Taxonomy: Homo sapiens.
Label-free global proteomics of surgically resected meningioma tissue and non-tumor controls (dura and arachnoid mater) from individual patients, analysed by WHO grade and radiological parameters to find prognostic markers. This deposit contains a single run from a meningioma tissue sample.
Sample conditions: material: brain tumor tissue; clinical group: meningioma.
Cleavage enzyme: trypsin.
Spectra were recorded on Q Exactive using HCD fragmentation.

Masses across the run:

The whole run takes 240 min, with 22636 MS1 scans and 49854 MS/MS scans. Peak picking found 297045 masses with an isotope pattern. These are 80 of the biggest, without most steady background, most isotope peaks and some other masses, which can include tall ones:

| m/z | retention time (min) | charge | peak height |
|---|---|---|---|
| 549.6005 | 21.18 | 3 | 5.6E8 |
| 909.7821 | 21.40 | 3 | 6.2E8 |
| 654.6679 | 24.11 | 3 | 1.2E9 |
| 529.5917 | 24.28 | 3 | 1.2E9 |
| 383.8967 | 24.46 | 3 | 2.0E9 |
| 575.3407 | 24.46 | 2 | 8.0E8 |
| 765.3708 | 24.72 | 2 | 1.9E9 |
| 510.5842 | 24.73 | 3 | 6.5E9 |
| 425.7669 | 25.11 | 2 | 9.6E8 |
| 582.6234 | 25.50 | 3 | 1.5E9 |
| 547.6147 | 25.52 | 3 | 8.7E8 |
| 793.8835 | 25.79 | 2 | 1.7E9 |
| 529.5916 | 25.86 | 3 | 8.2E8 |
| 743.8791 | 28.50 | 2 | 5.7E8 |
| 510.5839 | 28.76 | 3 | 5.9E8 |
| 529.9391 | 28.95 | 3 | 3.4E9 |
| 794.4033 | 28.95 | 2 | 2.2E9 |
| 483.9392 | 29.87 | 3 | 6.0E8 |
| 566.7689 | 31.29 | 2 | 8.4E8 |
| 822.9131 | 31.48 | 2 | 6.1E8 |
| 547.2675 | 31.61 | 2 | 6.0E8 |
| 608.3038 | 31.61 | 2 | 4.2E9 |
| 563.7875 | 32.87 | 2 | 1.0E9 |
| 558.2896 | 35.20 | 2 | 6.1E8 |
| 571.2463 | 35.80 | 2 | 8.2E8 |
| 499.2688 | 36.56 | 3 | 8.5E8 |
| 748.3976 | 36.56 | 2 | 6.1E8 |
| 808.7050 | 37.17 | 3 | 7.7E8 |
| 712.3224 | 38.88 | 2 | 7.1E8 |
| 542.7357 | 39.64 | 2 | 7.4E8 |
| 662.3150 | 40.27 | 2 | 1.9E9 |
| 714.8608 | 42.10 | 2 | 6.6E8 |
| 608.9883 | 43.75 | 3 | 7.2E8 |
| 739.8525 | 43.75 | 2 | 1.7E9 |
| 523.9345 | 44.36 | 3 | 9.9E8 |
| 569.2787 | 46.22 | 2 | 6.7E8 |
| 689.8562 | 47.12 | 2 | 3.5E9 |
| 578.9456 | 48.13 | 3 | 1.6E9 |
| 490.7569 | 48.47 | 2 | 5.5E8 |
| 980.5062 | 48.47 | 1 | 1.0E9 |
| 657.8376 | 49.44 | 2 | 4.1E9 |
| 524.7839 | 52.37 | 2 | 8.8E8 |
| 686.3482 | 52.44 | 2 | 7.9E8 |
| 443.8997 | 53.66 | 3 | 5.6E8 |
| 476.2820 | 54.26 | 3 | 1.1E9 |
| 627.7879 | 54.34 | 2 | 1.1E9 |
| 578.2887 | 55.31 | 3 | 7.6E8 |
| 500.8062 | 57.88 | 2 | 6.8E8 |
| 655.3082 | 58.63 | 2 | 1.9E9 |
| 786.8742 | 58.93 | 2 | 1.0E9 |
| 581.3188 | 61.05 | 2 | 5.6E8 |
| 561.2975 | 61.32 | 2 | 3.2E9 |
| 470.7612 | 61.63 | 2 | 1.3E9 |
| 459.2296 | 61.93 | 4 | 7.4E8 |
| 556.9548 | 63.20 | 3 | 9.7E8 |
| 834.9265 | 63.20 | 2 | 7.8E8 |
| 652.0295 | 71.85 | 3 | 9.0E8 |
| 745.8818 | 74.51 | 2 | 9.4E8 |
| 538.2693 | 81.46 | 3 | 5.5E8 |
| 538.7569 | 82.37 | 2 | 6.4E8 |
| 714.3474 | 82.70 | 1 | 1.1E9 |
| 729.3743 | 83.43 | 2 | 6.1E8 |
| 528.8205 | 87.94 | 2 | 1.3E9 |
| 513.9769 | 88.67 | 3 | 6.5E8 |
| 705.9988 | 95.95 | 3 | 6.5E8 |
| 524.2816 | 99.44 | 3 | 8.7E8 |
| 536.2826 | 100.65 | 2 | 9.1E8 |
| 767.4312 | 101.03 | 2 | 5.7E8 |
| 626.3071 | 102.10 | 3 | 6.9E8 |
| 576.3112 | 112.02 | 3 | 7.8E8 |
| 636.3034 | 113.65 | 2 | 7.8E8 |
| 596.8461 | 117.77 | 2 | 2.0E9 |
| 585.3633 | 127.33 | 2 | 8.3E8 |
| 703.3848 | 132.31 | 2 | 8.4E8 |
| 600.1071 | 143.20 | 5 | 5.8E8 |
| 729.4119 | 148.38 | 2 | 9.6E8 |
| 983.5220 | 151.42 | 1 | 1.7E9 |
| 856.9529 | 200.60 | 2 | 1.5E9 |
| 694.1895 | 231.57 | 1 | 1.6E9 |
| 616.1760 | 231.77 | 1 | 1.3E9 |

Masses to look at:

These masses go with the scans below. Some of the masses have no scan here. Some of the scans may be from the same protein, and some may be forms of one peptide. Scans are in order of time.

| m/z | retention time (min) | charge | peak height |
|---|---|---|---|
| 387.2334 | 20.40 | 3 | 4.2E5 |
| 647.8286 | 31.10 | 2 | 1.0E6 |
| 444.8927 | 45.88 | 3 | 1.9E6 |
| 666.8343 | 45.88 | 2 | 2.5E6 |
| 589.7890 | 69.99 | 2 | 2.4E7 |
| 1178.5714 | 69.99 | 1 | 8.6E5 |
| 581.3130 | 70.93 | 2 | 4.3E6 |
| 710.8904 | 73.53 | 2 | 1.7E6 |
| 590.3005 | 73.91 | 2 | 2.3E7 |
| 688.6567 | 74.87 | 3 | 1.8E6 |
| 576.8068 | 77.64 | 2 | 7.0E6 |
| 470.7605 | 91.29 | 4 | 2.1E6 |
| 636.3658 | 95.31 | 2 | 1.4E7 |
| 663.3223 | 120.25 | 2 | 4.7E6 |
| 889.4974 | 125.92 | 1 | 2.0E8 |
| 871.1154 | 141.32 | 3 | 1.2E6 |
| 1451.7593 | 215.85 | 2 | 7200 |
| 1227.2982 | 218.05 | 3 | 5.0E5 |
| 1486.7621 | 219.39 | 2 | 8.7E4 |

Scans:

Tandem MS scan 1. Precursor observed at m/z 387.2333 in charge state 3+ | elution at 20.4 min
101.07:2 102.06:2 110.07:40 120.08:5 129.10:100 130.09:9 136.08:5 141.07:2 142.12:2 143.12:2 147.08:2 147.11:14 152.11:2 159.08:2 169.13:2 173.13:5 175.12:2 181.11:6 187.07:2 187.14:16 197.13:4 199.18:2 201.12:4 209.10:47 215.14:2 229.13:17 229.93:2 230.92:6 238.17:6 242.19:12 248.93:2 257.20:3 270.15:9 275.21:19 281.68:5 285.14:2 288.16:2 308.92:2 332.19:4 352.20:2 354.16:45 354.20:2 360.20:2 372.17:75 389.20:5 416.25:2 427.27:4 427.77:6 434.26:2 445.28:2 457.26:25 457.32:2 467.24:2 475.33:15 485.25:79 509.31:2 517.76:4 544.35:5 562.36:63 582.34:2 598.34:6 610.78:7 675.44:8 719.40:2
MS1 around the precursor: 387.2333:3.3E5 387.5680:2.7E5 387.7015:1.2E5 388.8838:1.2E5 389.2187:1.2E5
Possible peptides:
1. HAYIISSLKK [0.99]
What each peak is: 110.07: Imm-H, 129.10: y1-H2O, 130.09: y1-NH3, 136.08: Imm-Y, 147.11: y1, 173.13: internal IS-CO, 181.11: a2, 201.12: internal IS, 209.10: b2, 238.17: y4 2+, 242.19: internal LK, 257.20: y2-H2O, 270.15: internal ISS-H2O, 275.21: y2, 281.68: y5 2+, 288.16: internal ISS, 354.16: b3-H2O, 372.17: b3, 416.25: internal SSLK, 457.26: a4, 457.32: y4-H2O, 467.24: b4-H2O, 475.33: y4, 485.25: b4, 544.35: y5-H2O, 562.36: y5, 598.34: b5, 675.44: y6

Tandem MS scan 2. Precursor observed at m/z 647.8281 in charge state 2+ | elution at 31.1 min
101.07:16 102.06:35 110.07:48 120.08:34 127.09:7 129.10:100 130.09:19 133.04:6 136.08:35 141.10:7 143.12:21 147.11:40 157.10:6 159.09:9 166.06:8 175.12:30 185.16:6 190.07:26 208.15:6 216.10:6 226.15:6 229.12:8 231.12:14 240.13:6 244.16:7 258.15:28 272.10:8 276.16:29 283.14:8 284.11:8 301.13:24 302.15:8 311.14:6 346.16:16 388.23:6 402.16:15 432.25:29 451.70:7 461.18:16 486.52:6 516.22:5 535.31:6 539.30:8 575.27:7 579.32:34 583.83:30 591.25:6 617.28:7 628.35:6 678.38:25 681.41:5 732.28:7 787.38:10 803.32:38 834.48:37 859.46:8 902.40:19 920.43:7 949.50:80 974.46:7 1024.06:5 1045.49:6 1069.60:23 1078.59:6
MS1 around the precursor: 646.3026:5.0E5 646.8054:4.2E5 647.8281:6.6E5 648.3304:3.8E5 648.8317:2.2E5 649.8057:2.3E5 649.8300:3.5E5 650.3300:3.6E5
Possible peptides:
1. (+57.02)-C(+57.02)KDGVVFGVEK [0.90]
What each peak is: 102.06: Imm-E, 120.08: Imm-F, 129.10: y1-H2O, 130.09: y1-NH3, 133.04: Imm-C(cam), 147.11: y1, 190.07: a1, 258.15: y2-H2O, 276.16: y2, 346.16: b2, 432.25: y4, 461.18: b3, 539.30: y10 2+, 579.32: y5, 617.28: b5, 678.38: y6, 834.48: y8, 920.43: b8, 949.50: y9

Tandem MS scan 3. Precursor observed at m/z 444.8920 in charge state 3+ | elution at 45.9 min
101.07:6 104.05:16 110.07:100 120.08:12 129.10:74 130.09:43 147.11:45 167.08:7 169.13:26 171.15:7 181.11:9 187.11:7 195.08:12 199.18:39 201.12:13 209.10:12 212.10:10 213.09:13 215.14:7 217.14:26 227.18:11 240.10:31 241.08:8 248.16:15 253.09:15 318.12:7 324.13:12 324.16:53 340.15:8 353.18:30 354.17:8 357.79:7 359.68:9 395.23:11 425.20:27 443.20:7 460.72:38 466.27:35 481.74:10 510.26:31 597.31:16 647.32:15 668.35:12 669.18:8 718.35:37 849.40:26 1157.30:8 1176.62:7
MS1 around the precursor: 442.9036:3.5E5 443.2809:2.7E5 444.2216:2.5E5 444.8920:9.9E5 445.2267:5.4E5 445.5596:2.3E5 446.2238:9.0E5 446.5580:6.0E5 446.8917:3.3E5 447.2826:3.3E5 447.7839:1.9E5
Possible peptides:
1. QELLMAHDFTK [0.99]
What each peak is: 101.07: a1, 104.05: Imm-M, 110.07: Imm-H, 120.08: Imm-F, 129.10: y1-H2O, 130.09: y1-NH3, 147.11: y1, 181.11: internal AH-CO, 199.18: internal LL-CO, 209.10: internal AH, 227.18: internal LL, 240.10: b2-H2O, 241.08: b2-NH3, 248.16: y2, 253.09: internal HD, 324.13: internal AHD, 324.16: y5 2+, 340.15: internal MAH, 353.18: b3-H2O, 354.17: b3-NH3, 359.68: y6 2+, 395.23: y3, 425.20: y7 2+, 460.72: b8-H2O 2+, 466.27: b4-H2O, 481.74: y8 2+, 510.26: y4, 597.31: b5-H2O, 647.32: y5, 668.35: b6-H2O, 718.35: y6, 849.40: y7

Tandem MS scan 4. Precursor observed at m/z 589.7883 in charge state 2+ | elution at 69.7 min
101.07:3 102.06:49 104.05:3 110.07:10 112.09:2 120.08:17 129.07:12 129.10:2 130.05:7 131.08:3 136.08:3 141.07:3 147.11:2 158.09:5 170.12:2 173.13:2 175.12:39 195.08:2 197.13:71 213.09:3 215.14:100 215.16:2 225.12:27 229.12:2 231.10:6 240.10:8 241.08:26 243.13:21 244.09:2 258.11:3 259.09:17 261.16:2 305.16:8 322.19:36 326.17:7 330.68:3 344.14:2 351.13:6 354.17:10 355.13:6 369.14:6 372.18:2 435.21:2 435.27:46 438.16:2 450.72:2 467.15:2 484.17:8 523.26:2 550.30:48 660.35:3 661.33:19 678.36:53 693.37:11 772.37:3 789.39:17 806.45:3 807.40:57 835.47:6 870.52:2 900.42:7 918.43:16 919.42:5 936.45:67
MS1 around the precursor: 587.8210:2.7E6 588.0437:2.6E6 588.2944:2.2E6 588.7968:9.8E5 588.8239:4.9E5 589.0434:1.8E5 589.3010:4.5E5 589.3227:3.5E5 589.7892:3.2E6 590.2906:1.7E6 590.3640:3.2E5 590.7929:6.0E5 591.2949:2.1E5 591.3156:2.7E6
Possible peptides:
1. ELEEQDLFR [0.99]
What each peak is: 101.07: Imm-Q, 102.06: a1, 112.09: Imm-R-NH3, 120.08: Imm-F, 158.09: y1-NH3, 175.12: y1, 215.14: a2, 225.12: b2-H2O, 229.12: internal DL, 231.10: internal EE-CO, 240.10: internal EQ-H2O, 241.08: internal EE-H2O, 243.13: b2, 244.09: internal QD, 258.11: internal EQ, 259.09: internal EE, 261.16: internal LF, 305.16: y2-NH3, 322.19: y2, 330.68: y5-H2O 2+, 354.17: b3-H2O, 372.18: b3, 435.27: y3, 550.30: y4, 660.35: y5-H2O, 661.33: y5-NH3, 678.36: y5, 789.39: y6-H2O, 807.40: y6, 918.43: y7-H2O, 919.42: y7-NH3, 936.45: y7

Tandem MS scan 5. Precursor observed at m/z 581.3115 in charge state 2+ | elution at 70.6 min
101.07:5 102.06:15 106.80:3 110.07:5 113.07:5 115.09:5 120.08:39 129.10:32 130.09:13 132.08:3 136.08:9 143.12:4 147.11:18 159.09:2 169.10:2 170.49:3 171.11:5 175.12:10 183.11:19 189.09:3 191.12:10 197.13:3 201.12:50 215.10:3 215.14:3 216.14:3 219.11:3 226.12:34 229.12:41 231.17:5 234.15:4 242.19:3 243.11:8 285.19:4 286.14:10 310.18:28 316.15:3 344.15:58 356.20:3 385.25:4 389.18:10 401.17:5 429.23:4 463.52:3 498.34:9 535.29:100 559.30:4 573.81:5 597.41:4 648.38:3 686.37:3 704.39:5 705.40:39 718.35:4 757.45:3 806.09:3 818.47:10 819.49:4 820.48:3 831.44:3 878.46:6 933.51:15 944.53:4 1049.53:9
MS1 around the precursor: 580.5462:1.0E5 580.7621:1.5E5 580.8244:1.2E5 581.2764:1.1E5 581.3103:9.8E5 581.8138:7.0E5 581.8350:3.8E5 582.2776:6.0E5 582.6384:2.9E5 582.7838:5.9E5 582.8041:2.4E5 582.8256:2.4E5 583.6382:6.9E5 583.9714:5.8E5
Possible peptides:
1. LDDIGLPQYK [0.99]
What each peak is: 101.07: Imm-Q, 129.10: y1-H2O, 130.09: y1-NH3, 136.08: Imm-Y, 143.12: internal IG-CO, 147.11: y1, 171.11: internal IG, 201.12: a2, 226.12: internal PQ, 229.12: b2, 286.14: internal DIG, 310.18: y2, 316.15: a3, 344.15: b3, 389.18: internal PQY, 401.17: internal DDIG, 535.29: y4, 648.38: y5, 705.40: y6, 818.47: y7, 933.51: y8

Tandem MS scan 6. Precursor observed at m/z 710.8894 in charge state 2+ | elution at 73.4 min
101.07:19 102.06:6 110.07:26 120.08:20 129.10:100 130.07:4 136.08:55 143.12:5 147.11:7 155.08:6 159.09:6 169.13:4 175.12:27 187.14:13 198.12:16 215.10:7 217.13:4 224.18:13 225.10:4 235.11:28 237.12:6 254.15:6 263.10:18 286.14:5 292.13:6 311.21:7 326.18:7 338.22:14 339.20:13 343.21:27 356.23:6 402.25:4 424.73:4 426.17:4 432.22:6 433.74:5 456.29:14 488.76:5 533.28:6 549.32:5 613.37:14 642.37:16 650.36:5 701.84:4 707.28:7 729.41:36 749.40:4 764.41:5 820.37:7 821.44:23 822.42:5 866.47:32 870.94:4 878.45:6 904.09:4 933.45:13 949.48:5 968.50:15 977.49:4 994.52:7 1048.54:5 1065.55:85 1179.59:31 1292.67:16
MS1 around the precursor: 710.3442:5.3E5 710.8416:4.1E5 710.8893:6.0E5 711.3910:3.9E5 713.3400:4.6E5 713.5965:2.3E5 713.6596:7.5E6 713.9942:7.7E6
Possible peptides:
1. KLNPFGNTFLNR [0.99]
What each peak is: 120.08: Imm-F, 175.12: y1, 224.18: b2-H2O, 338.22: b3-H2O, 339.20: b3-NH3, 356.23: b3, 402.25: y3, 533.28: y9 2+, 549.32: y4, 650.36: y5, 764.41: y6, 821.44: y7, 968.50: y8, 1048.54: y9-NH3, 1065.55: y9, 1179.59: y10, 1292.67: y11

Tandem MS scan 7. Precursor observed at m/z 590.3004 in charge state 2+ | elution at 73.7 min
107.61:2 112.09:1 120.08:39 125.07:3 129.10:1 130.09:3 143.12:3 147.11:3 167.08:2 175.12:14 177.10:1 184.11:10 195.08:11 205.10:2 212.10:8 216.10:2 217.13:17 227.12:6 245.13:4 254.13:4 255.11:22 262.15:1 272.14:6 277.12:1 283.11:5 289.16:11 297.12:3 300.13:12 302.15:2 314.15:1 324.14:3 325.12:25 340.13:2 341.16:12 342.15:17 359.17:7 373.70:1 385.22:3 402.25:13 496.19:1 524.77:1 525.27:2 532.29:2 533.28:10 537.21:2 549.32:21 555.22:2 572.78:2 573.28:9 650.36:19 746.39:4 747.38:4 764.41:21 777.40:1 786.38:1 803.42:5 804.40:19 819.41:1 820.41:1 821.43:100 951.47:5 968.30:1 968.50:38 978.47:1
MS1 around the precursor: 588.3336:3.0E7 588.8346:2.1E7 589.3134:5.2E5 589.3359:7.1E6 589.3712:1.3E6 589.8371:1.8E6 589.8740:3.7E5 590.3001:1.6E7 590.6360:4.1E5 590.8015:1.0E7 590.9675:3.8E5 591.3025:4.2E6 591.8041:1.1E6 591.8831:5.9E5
Compared with scan 6, this peptide measures about 241.18 Da lighter. The peaks in common include scan 6's y1, y3, y4, y5, y6, y7, y8 and y9 2+.
Possible peptides:
1. NPFGNTFLNR [0.99]
What each peak is: 112.09: Imm-R-NH3, 120.08: Imm-F, 175.12: y1, 177.10: internal FG-CO, 184.11: a2, 195.08: b2-NH3, 205.10: internal FG, 212.10: b2, 216.10: internal NT, 217.13: internal PF-CO, 245.13: internal PF, 272.14: y2-NH3, 289.16: y2, 302.15: internal PFG, 341.16: b3-H2O, 342.15: b3-NH3, 359.17: b3, 373.70: y6-H2O 2+, 385.22: y3-NH3, 402.25: y3, 524.77: y9-NH3 2+, 532.29: y4-NH3, 533.28: y9 2+, 549.32: y4, 650.36: y5, 746.39: y6-H2O, 747.38: y6-NH3, 764.41: y6, 803.42: y7-H2O, 804.40: y7-NH3, 821.43: y7, 951.47: y8-NH3, 968.50: y8

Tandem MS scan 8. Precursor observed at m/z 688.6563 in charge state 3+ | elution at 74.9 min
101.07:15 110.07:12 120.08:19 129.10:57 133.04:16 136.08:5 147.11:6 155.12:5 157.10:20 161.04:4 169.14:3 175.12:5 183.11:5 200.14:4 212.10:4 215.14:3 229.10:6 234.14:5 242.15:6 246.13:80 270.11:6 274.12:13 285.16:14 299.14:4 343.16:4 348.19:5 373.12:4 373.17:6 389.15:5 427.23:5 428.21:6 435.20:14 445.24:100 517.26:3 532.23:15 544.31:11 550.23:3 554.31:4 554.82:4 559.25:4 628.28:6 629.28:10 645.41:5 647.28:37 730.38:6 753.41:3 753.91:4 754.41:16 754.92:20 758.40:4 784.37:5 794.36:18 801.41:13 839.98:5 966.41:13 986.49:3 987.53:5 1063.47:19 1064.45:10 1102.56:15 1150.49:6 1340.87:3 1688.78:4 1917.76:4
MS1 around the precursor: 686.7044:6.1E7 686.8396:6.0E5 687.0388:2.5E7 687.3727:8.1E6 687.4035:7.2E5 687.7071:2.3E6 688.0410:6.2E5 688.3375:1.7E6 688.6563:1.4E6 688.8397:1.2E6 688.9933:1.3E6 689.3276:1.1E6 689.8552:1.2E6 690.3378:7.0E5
Possible peptides:
1. (+43.01)-IQLEHHISPGDFPDC(+57.02)QK [0.90]
What each peak is: 101.07: Imm-Q, 110.07: Imm-H, 120.08: Imm-F, 129.10: a1, 133.04: Imm-C(cam), 147.11: y1, 157.10: b1, 270.11: internal PGD, 285.16: b2, 435.20: y3, 517.26: internal LEHH, 532.23: y9 2+, 550.23: y4, 629.28: y5-H2O, 647.28: y5, 784.37: b6-NH3, 794.36: y6, 801.41: b6, 966.41: y8, 1063.47: y9, 1150.49: y10

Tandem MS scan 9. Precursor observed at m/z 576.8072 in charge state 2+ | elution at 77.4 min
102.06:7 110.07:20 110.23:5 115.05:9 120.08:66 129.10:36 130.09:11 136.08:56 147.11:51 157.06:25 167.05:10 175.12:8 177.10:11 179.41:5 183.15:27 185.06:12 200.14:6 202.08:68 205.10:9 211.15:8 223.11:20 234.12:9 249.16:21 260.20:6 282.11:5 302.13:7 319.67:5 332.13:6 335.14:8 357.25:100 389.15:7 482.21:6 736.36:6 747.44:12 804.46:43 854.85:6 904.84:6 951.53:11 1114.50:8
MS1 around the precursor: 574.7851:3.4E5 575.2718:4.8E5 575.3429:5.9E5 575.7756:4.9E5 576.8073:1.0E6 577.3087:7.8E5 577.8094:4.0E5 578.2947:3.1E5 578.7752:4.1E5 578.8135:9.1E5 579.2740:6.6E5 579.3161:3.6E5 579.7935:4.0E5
Possible peptides:
1. SNFGYNIPLK [0.99]
What each peak is: 120.08: Imm-F, 129.10: y1-H2O, 130.09: y1-NH3, 136.08: Imm-Y, 147.11: y1, 177.10: internal FG-CO, 183.15: internal IP-CO, 185.06: b2-NH3, 202.08: b2, 205.10: internal FG, 211.15: internal IP, 260.20: y2, 332.13: b3-NH3, 335.14: internal GYN, 357.25: y3, 389.15: b4-NH3, 747.44: y6, 804.46: y7, 951.53: y8

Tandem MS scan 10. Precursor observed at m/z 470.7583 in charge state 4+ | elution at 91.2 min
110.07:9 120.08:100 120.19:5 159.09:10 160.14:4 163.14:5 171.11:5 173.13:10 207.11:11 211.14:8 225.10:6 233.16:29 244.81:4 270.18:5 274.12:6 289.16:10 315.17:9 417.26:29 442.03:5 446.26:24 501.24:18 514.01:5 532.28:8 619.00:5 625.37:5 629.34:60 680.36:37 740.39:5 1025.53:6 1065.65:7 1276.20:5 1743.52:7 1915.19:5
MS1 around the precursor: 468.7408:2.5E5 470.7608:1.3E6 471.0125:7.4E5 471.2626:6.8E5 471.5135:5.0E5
Possible peptides:
1. IGSFWSHPLLIPDNRK [0.90]
What each peak is: 110.07: Imm-H, 120.08: Imm-F, 159.09: Imm-W, 171.11: b2, 211.14: internal PL, 225.10: internal SH, 274.12: internal WS, 315.17: y5 2+, 417.26: y3, 532.28: y4, 629.34: y5, 1025.53: b9, 1065.65: y9

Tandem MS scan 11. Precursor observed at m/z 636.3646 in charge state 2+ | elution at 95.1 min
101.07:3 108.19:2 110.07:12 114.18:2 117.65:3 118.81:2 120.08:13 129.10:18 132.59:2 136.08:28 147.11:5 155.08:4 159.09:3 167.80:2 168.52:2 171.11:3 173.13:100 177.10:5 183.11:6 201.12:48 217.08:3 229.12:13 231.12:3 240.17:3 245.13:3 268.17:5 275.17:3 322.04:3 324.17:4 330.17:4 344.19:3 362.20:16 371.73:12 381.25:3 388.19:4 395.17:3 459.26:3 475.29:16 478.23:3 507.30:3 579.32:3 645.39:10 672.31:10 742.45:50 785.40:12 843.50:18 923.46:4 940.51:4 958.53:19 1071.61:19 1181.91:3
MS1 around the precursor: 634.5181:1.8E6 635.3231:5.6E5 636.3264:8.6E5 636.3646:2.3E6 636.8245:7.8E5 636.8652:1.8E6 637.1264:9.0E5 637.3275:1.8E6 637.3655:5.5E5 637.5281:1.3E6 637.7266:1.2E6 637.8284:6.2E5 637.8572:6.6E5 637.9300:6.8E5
Possible peptides:
1. SIIDTPGILSGAK [0.99]
What each peak is: 129.10: y1-H2O, 147.11: y1, 155.08: internal PG, 171.11: internal GI, 173.13: a2, 183.11: b2-H2O, 201.12: b2, 217.08: internal DT, 229.12: internal ID, 268.17: internal PGI, 275.17: y3, 330.17: internal IDT, 344.19: y4-H2O, 362.20: y4, 371.73: y8 2+, 381.25: internal PGIL, 475.29: y5, 645.39: y7, 742.45: y8, 843.50: y9, 940.51: y10-H2O, 958.53: y10, 1071.61: y11

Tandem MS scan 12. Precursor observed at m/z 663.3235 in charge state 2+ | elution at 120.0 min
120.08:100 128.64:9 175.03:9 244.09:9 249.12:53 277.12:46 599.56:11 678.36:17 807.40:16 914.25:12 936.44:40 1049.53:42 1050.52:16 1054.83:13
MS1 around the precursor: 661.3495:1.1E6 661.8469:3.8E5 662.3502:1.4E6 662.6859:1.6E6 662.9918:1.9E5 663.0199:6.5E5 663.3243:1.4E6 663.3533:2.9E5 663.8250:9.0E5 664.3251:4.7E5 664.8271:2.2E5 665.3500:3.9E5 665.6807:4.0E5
Against scan 4, the neutral mass is about 147.07 Da heavier. Shared peaks include scan 4's y5, y6 and y7.
Possible peptides:
1. FELEEQDLFR [0.90]
What each peak is: 120.08: Imm-F, 249.12: a2, 277.12: b2, 678.36: y5, 807.40: y6, 936.44: y7, 1049.53: y8

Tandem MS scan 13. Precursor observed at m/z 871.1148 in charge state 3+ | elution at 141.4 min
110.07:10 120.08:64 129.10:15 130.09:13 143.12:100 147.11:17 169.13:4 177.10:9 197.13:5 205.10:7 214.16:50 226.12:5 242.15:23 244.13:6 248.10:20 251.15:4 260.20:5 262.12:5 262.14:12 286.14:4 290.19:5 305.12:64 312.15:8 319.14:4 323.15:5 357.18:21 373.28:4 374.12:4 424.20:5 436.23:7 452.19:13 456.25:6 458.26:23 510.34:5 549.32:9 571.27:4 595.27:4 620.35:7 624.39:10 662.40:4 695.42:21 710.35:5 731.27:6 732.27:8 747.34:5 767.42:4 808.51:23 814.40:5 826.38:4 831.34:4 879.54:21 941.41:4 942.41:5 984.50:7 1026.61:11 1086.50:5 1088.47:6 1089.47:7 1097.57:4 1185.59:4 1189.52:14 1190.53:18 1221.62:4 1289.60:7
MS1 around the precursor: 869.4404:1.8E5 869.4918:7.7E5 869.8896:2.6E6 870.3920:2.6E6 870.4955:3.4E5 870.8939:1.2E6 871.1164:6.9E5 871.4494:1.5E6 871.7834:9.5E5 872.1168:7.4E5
Possible peptides:
1. (+57.02)-LADVDKDGLLDDEEFALANHLIK [0.65]
2. another sequence or form [0.35]
What each peak is: 110.07: Imm-H, 120.08: Imm-F, 129.10: y1-H2O, 130.09: y1-NH3, 143.12: a1, 147.11: y1, 214.16: a2, 242.15: b2, 244.13: internal DK, 251.15: internal HL, 260.20: y2, 286.14: internal ADV, 323.15: internal ANH, 357.18: b3, 373.28: y3, 374.12: internal DEE, 436.23: internal LANH, 456.25: b4, 510.34: y4, 571.27: b5, 624.39: y5, 695.42: y6, 808.51: y7, 814.40: b7, 879.54: y8, 984.50: b9, 1026.61: y9, 1185.59: y21 2+

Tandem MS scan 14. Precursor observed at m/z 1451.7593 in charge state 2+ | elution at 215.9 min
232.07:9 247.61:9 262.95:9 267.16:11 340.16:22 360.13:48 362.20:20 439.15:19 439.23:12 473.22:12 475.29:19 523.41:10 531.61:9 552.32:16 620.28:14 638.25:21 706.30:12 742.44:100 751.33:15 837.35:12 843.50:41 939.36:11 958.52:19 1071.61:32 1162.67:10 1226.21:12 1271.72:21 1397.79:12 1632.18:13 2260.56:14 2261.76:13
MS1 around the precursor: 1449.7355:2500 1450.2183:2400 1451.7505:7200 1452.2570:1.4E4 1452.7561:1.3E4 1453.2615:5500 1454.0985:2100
Compared with scan 11, the neutral mass is about 1630.79 Da heavier. The peaks in common include scan 11's y4, y5, y8, y9, y10 and y11.
Possible peptides:
1. FMC(+57.02)AQLPNQVLESISIIDTPGILSGAK [0.90]
What each peak is: 232.07: internal C(+57.02)A, 340.16: internal PNQ, 360.13: internal C(+57.02)AQ, 362.20: y4, 439.15: b3, 439.23: internal PNQV, 473.22: internal C(+57.02)AQL, 475.29: y5, 552.32: internal PNQVL, 638.25: b5, 742.44: y8, 751.33: b6, 843.50: y9, 958.52: y10, 1071.61: y11, 1271.72: y13

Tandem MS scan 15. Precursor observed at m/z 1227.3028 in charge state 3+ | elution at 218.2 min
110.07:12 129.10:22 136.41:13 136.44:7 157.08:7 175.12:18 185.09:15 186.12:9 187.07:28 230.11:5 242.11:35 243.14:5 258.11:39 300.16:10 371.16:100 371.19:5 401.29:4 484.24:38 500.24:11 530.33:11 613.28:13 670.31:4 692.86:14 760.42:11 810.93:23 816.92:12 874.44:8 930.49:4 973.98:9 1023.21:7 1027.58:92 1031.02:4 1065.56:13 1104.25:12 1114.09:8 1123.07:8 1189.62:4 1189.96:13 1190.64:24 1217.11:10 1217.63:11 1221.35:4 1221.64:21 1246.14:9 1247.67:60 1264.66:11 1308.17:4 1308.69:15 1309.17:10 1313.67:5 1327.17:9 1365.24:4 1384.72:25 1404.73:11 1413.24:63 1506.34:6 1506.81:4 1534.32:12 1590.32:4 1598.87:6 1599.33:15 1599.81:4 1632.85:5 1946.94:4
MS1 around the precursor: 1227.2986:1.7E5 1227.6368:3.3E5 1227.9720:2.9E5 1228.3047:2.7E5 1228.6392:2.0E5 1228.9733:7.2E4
Possible peptides:
1. (+42.01)-AAGELEGGKPLSGLLNALAQDTFHGYPGITEELLR [0.99]
What each peak is: 110.07: Imm-H, 175.12: y1, 185.09: b2, 186.12: internal GK, 187.07: internal GE, 242.11: b3, 258.11: internal AGE, 300.16: internal GEL, 371.16: b4, 371.19: internal AGEL, 401.29: y3, 484.24: b5, 530.33: y4, 613.28: b6, 670.31: b7, 692.86: y12 2+, 760.42: y6, 810.93: b17 2+, 816.92: y14 2+, 874.44: y15 2+, 973.98: y17 2+, 1027.58: y9, 1065.56: b11, 1123.07: y20 2+, 1189.62: y34 3+, 1189.96: y34 3+ isotope, 1190.64: y10, 1217.11: b24 2+, 1221.64: p-NH3 3+, 1247.67: y11, 1264.66: y23 2+, 1308.17: y24 2+, 1327.17: b26 2+, 1384.72: y12, 1404.73: y26-NH3 2+, 1413.24: y26 2+, 1534.32: y29 2+, 1590.32: y30-NH3 2+, 1632.85: y14, 1946.94: y17

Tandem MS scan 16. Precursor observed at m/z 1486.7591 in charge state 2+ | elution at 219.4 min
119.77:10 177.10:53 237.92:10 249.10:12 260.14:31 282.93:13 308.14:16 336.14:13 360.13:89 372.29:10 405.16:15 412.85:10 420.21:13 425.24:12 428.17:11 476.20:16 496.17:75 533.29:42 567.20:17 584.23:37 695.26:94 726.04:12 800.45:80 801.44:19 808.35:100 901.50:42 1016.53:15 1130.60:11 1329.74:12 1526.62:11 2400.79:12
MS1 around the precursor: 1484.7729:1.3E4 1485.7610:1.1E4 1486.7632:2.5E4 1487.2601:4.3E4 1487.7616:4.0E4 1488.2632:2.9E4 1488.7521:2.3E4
Possible peptides:
1. (+57.02)-FMC(+57.02)AQLPNPVLDSISIIDTPGILSGEK [0.40]
2. another sequence or form [0.60]
What each peak is: 177.10: a1, 308.14: a2, 336.14: b2, 360.13: internal C(+57.02)AQ, 420.21: y4, 425.24: internal PVLD, 496.17: b3, 533.29: y5, 567.20: b4, 695.26: b5, 800.45: y8, 808.35: b6, 901.50: y9, 1016.53: y10, 1329.74: y13

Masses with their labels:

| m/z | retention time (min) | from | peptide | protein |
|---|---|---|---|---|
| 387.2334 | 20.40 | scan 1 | HAYIISSLKK | EHD1 (or a close relative) |
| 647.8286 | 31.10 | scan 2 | (+57.02)-C(+57.02)KDGVVFGVEK | PSMA3 |
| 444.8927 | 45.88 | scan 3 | QELLMAHDFTK | EHD2 |
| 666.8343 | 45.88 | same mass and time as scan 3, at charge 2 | QELLMAHDFTK | EHD2 |
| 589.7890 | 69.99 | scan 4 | ELEEQDLFR | EHD2 |
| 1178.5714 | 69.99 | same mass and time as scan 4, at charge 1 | ELEEQDLFR | EHD2 |
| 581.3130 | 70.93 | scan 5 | LDDIGLPQYK | PPFIBP1 (or a close relative) |
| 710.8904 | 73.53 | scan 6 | KLNPFGNTFLNR | EHD2 |
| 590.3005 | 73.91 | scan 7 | NPFGNTFLNR | EHD2 |
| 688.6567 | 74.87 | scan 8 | (+43.01)-IQLEHHISPGDFPDC(+57.02)QK | EHD2 |
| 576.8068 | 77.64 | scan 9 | SNFGYNIPLK | PSMA3 |
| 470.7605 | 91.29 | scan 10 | IGSFWSHPLLIPDNRK | EHD1 (or a close relative) |
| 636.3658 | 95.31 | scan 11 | SIIDTPGILSGAK | EHD2 |
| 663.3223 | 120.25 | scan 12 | FELEEQDLFR | EHD2 |
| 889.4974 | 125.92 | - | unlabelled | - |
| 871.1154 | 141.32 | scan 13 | (+57.02)-LADVDKDGLLDDEEFALANHLIK (uncertain) | EHD1, if the peptide is right |
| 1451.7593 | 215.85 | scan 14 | FMC(+57.02)AQLPNQVLESISIIDTPGILSGAK | EHD2 |
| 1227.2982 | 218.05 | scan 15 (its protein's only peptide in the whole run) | (+42.01)-AAGELEGGKPLSGLLNALAQDTFHGYPGITEELLR | COMMD1 (rests on one peptide) |
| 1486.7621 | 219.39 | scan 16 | (+57.02)-FMC(+57.02)AQLPNPVLDSISIIDTPGILSGEK (only a guess) | EHD1, if the peptide is right |

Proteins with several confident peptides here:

- Scans 1 and 10: 2 peptides of EH domain-containing protein 1 (EHD1, Q9H4M9). These scans cover residues 254-269 and 307-316 of its 534 residues. Each could also come from a close relative. Scans 13 and 16 may belong here too.
- Scans 2 and 9: 2 peptides of Proteasome subunit alpha type-3 (PSMA3, P25788). These scans cover residues 42-52 and 101-110 of its 255 residues.
- Scans 3, 4, 6, 7, 8, 11, 12 and 14: 8 peptides of EH domain-containing protein 2 (EHD2, Q9NZN4). These scans cover residues 124-162, 271-280, 342-358 and 360-370 of its 543 residues.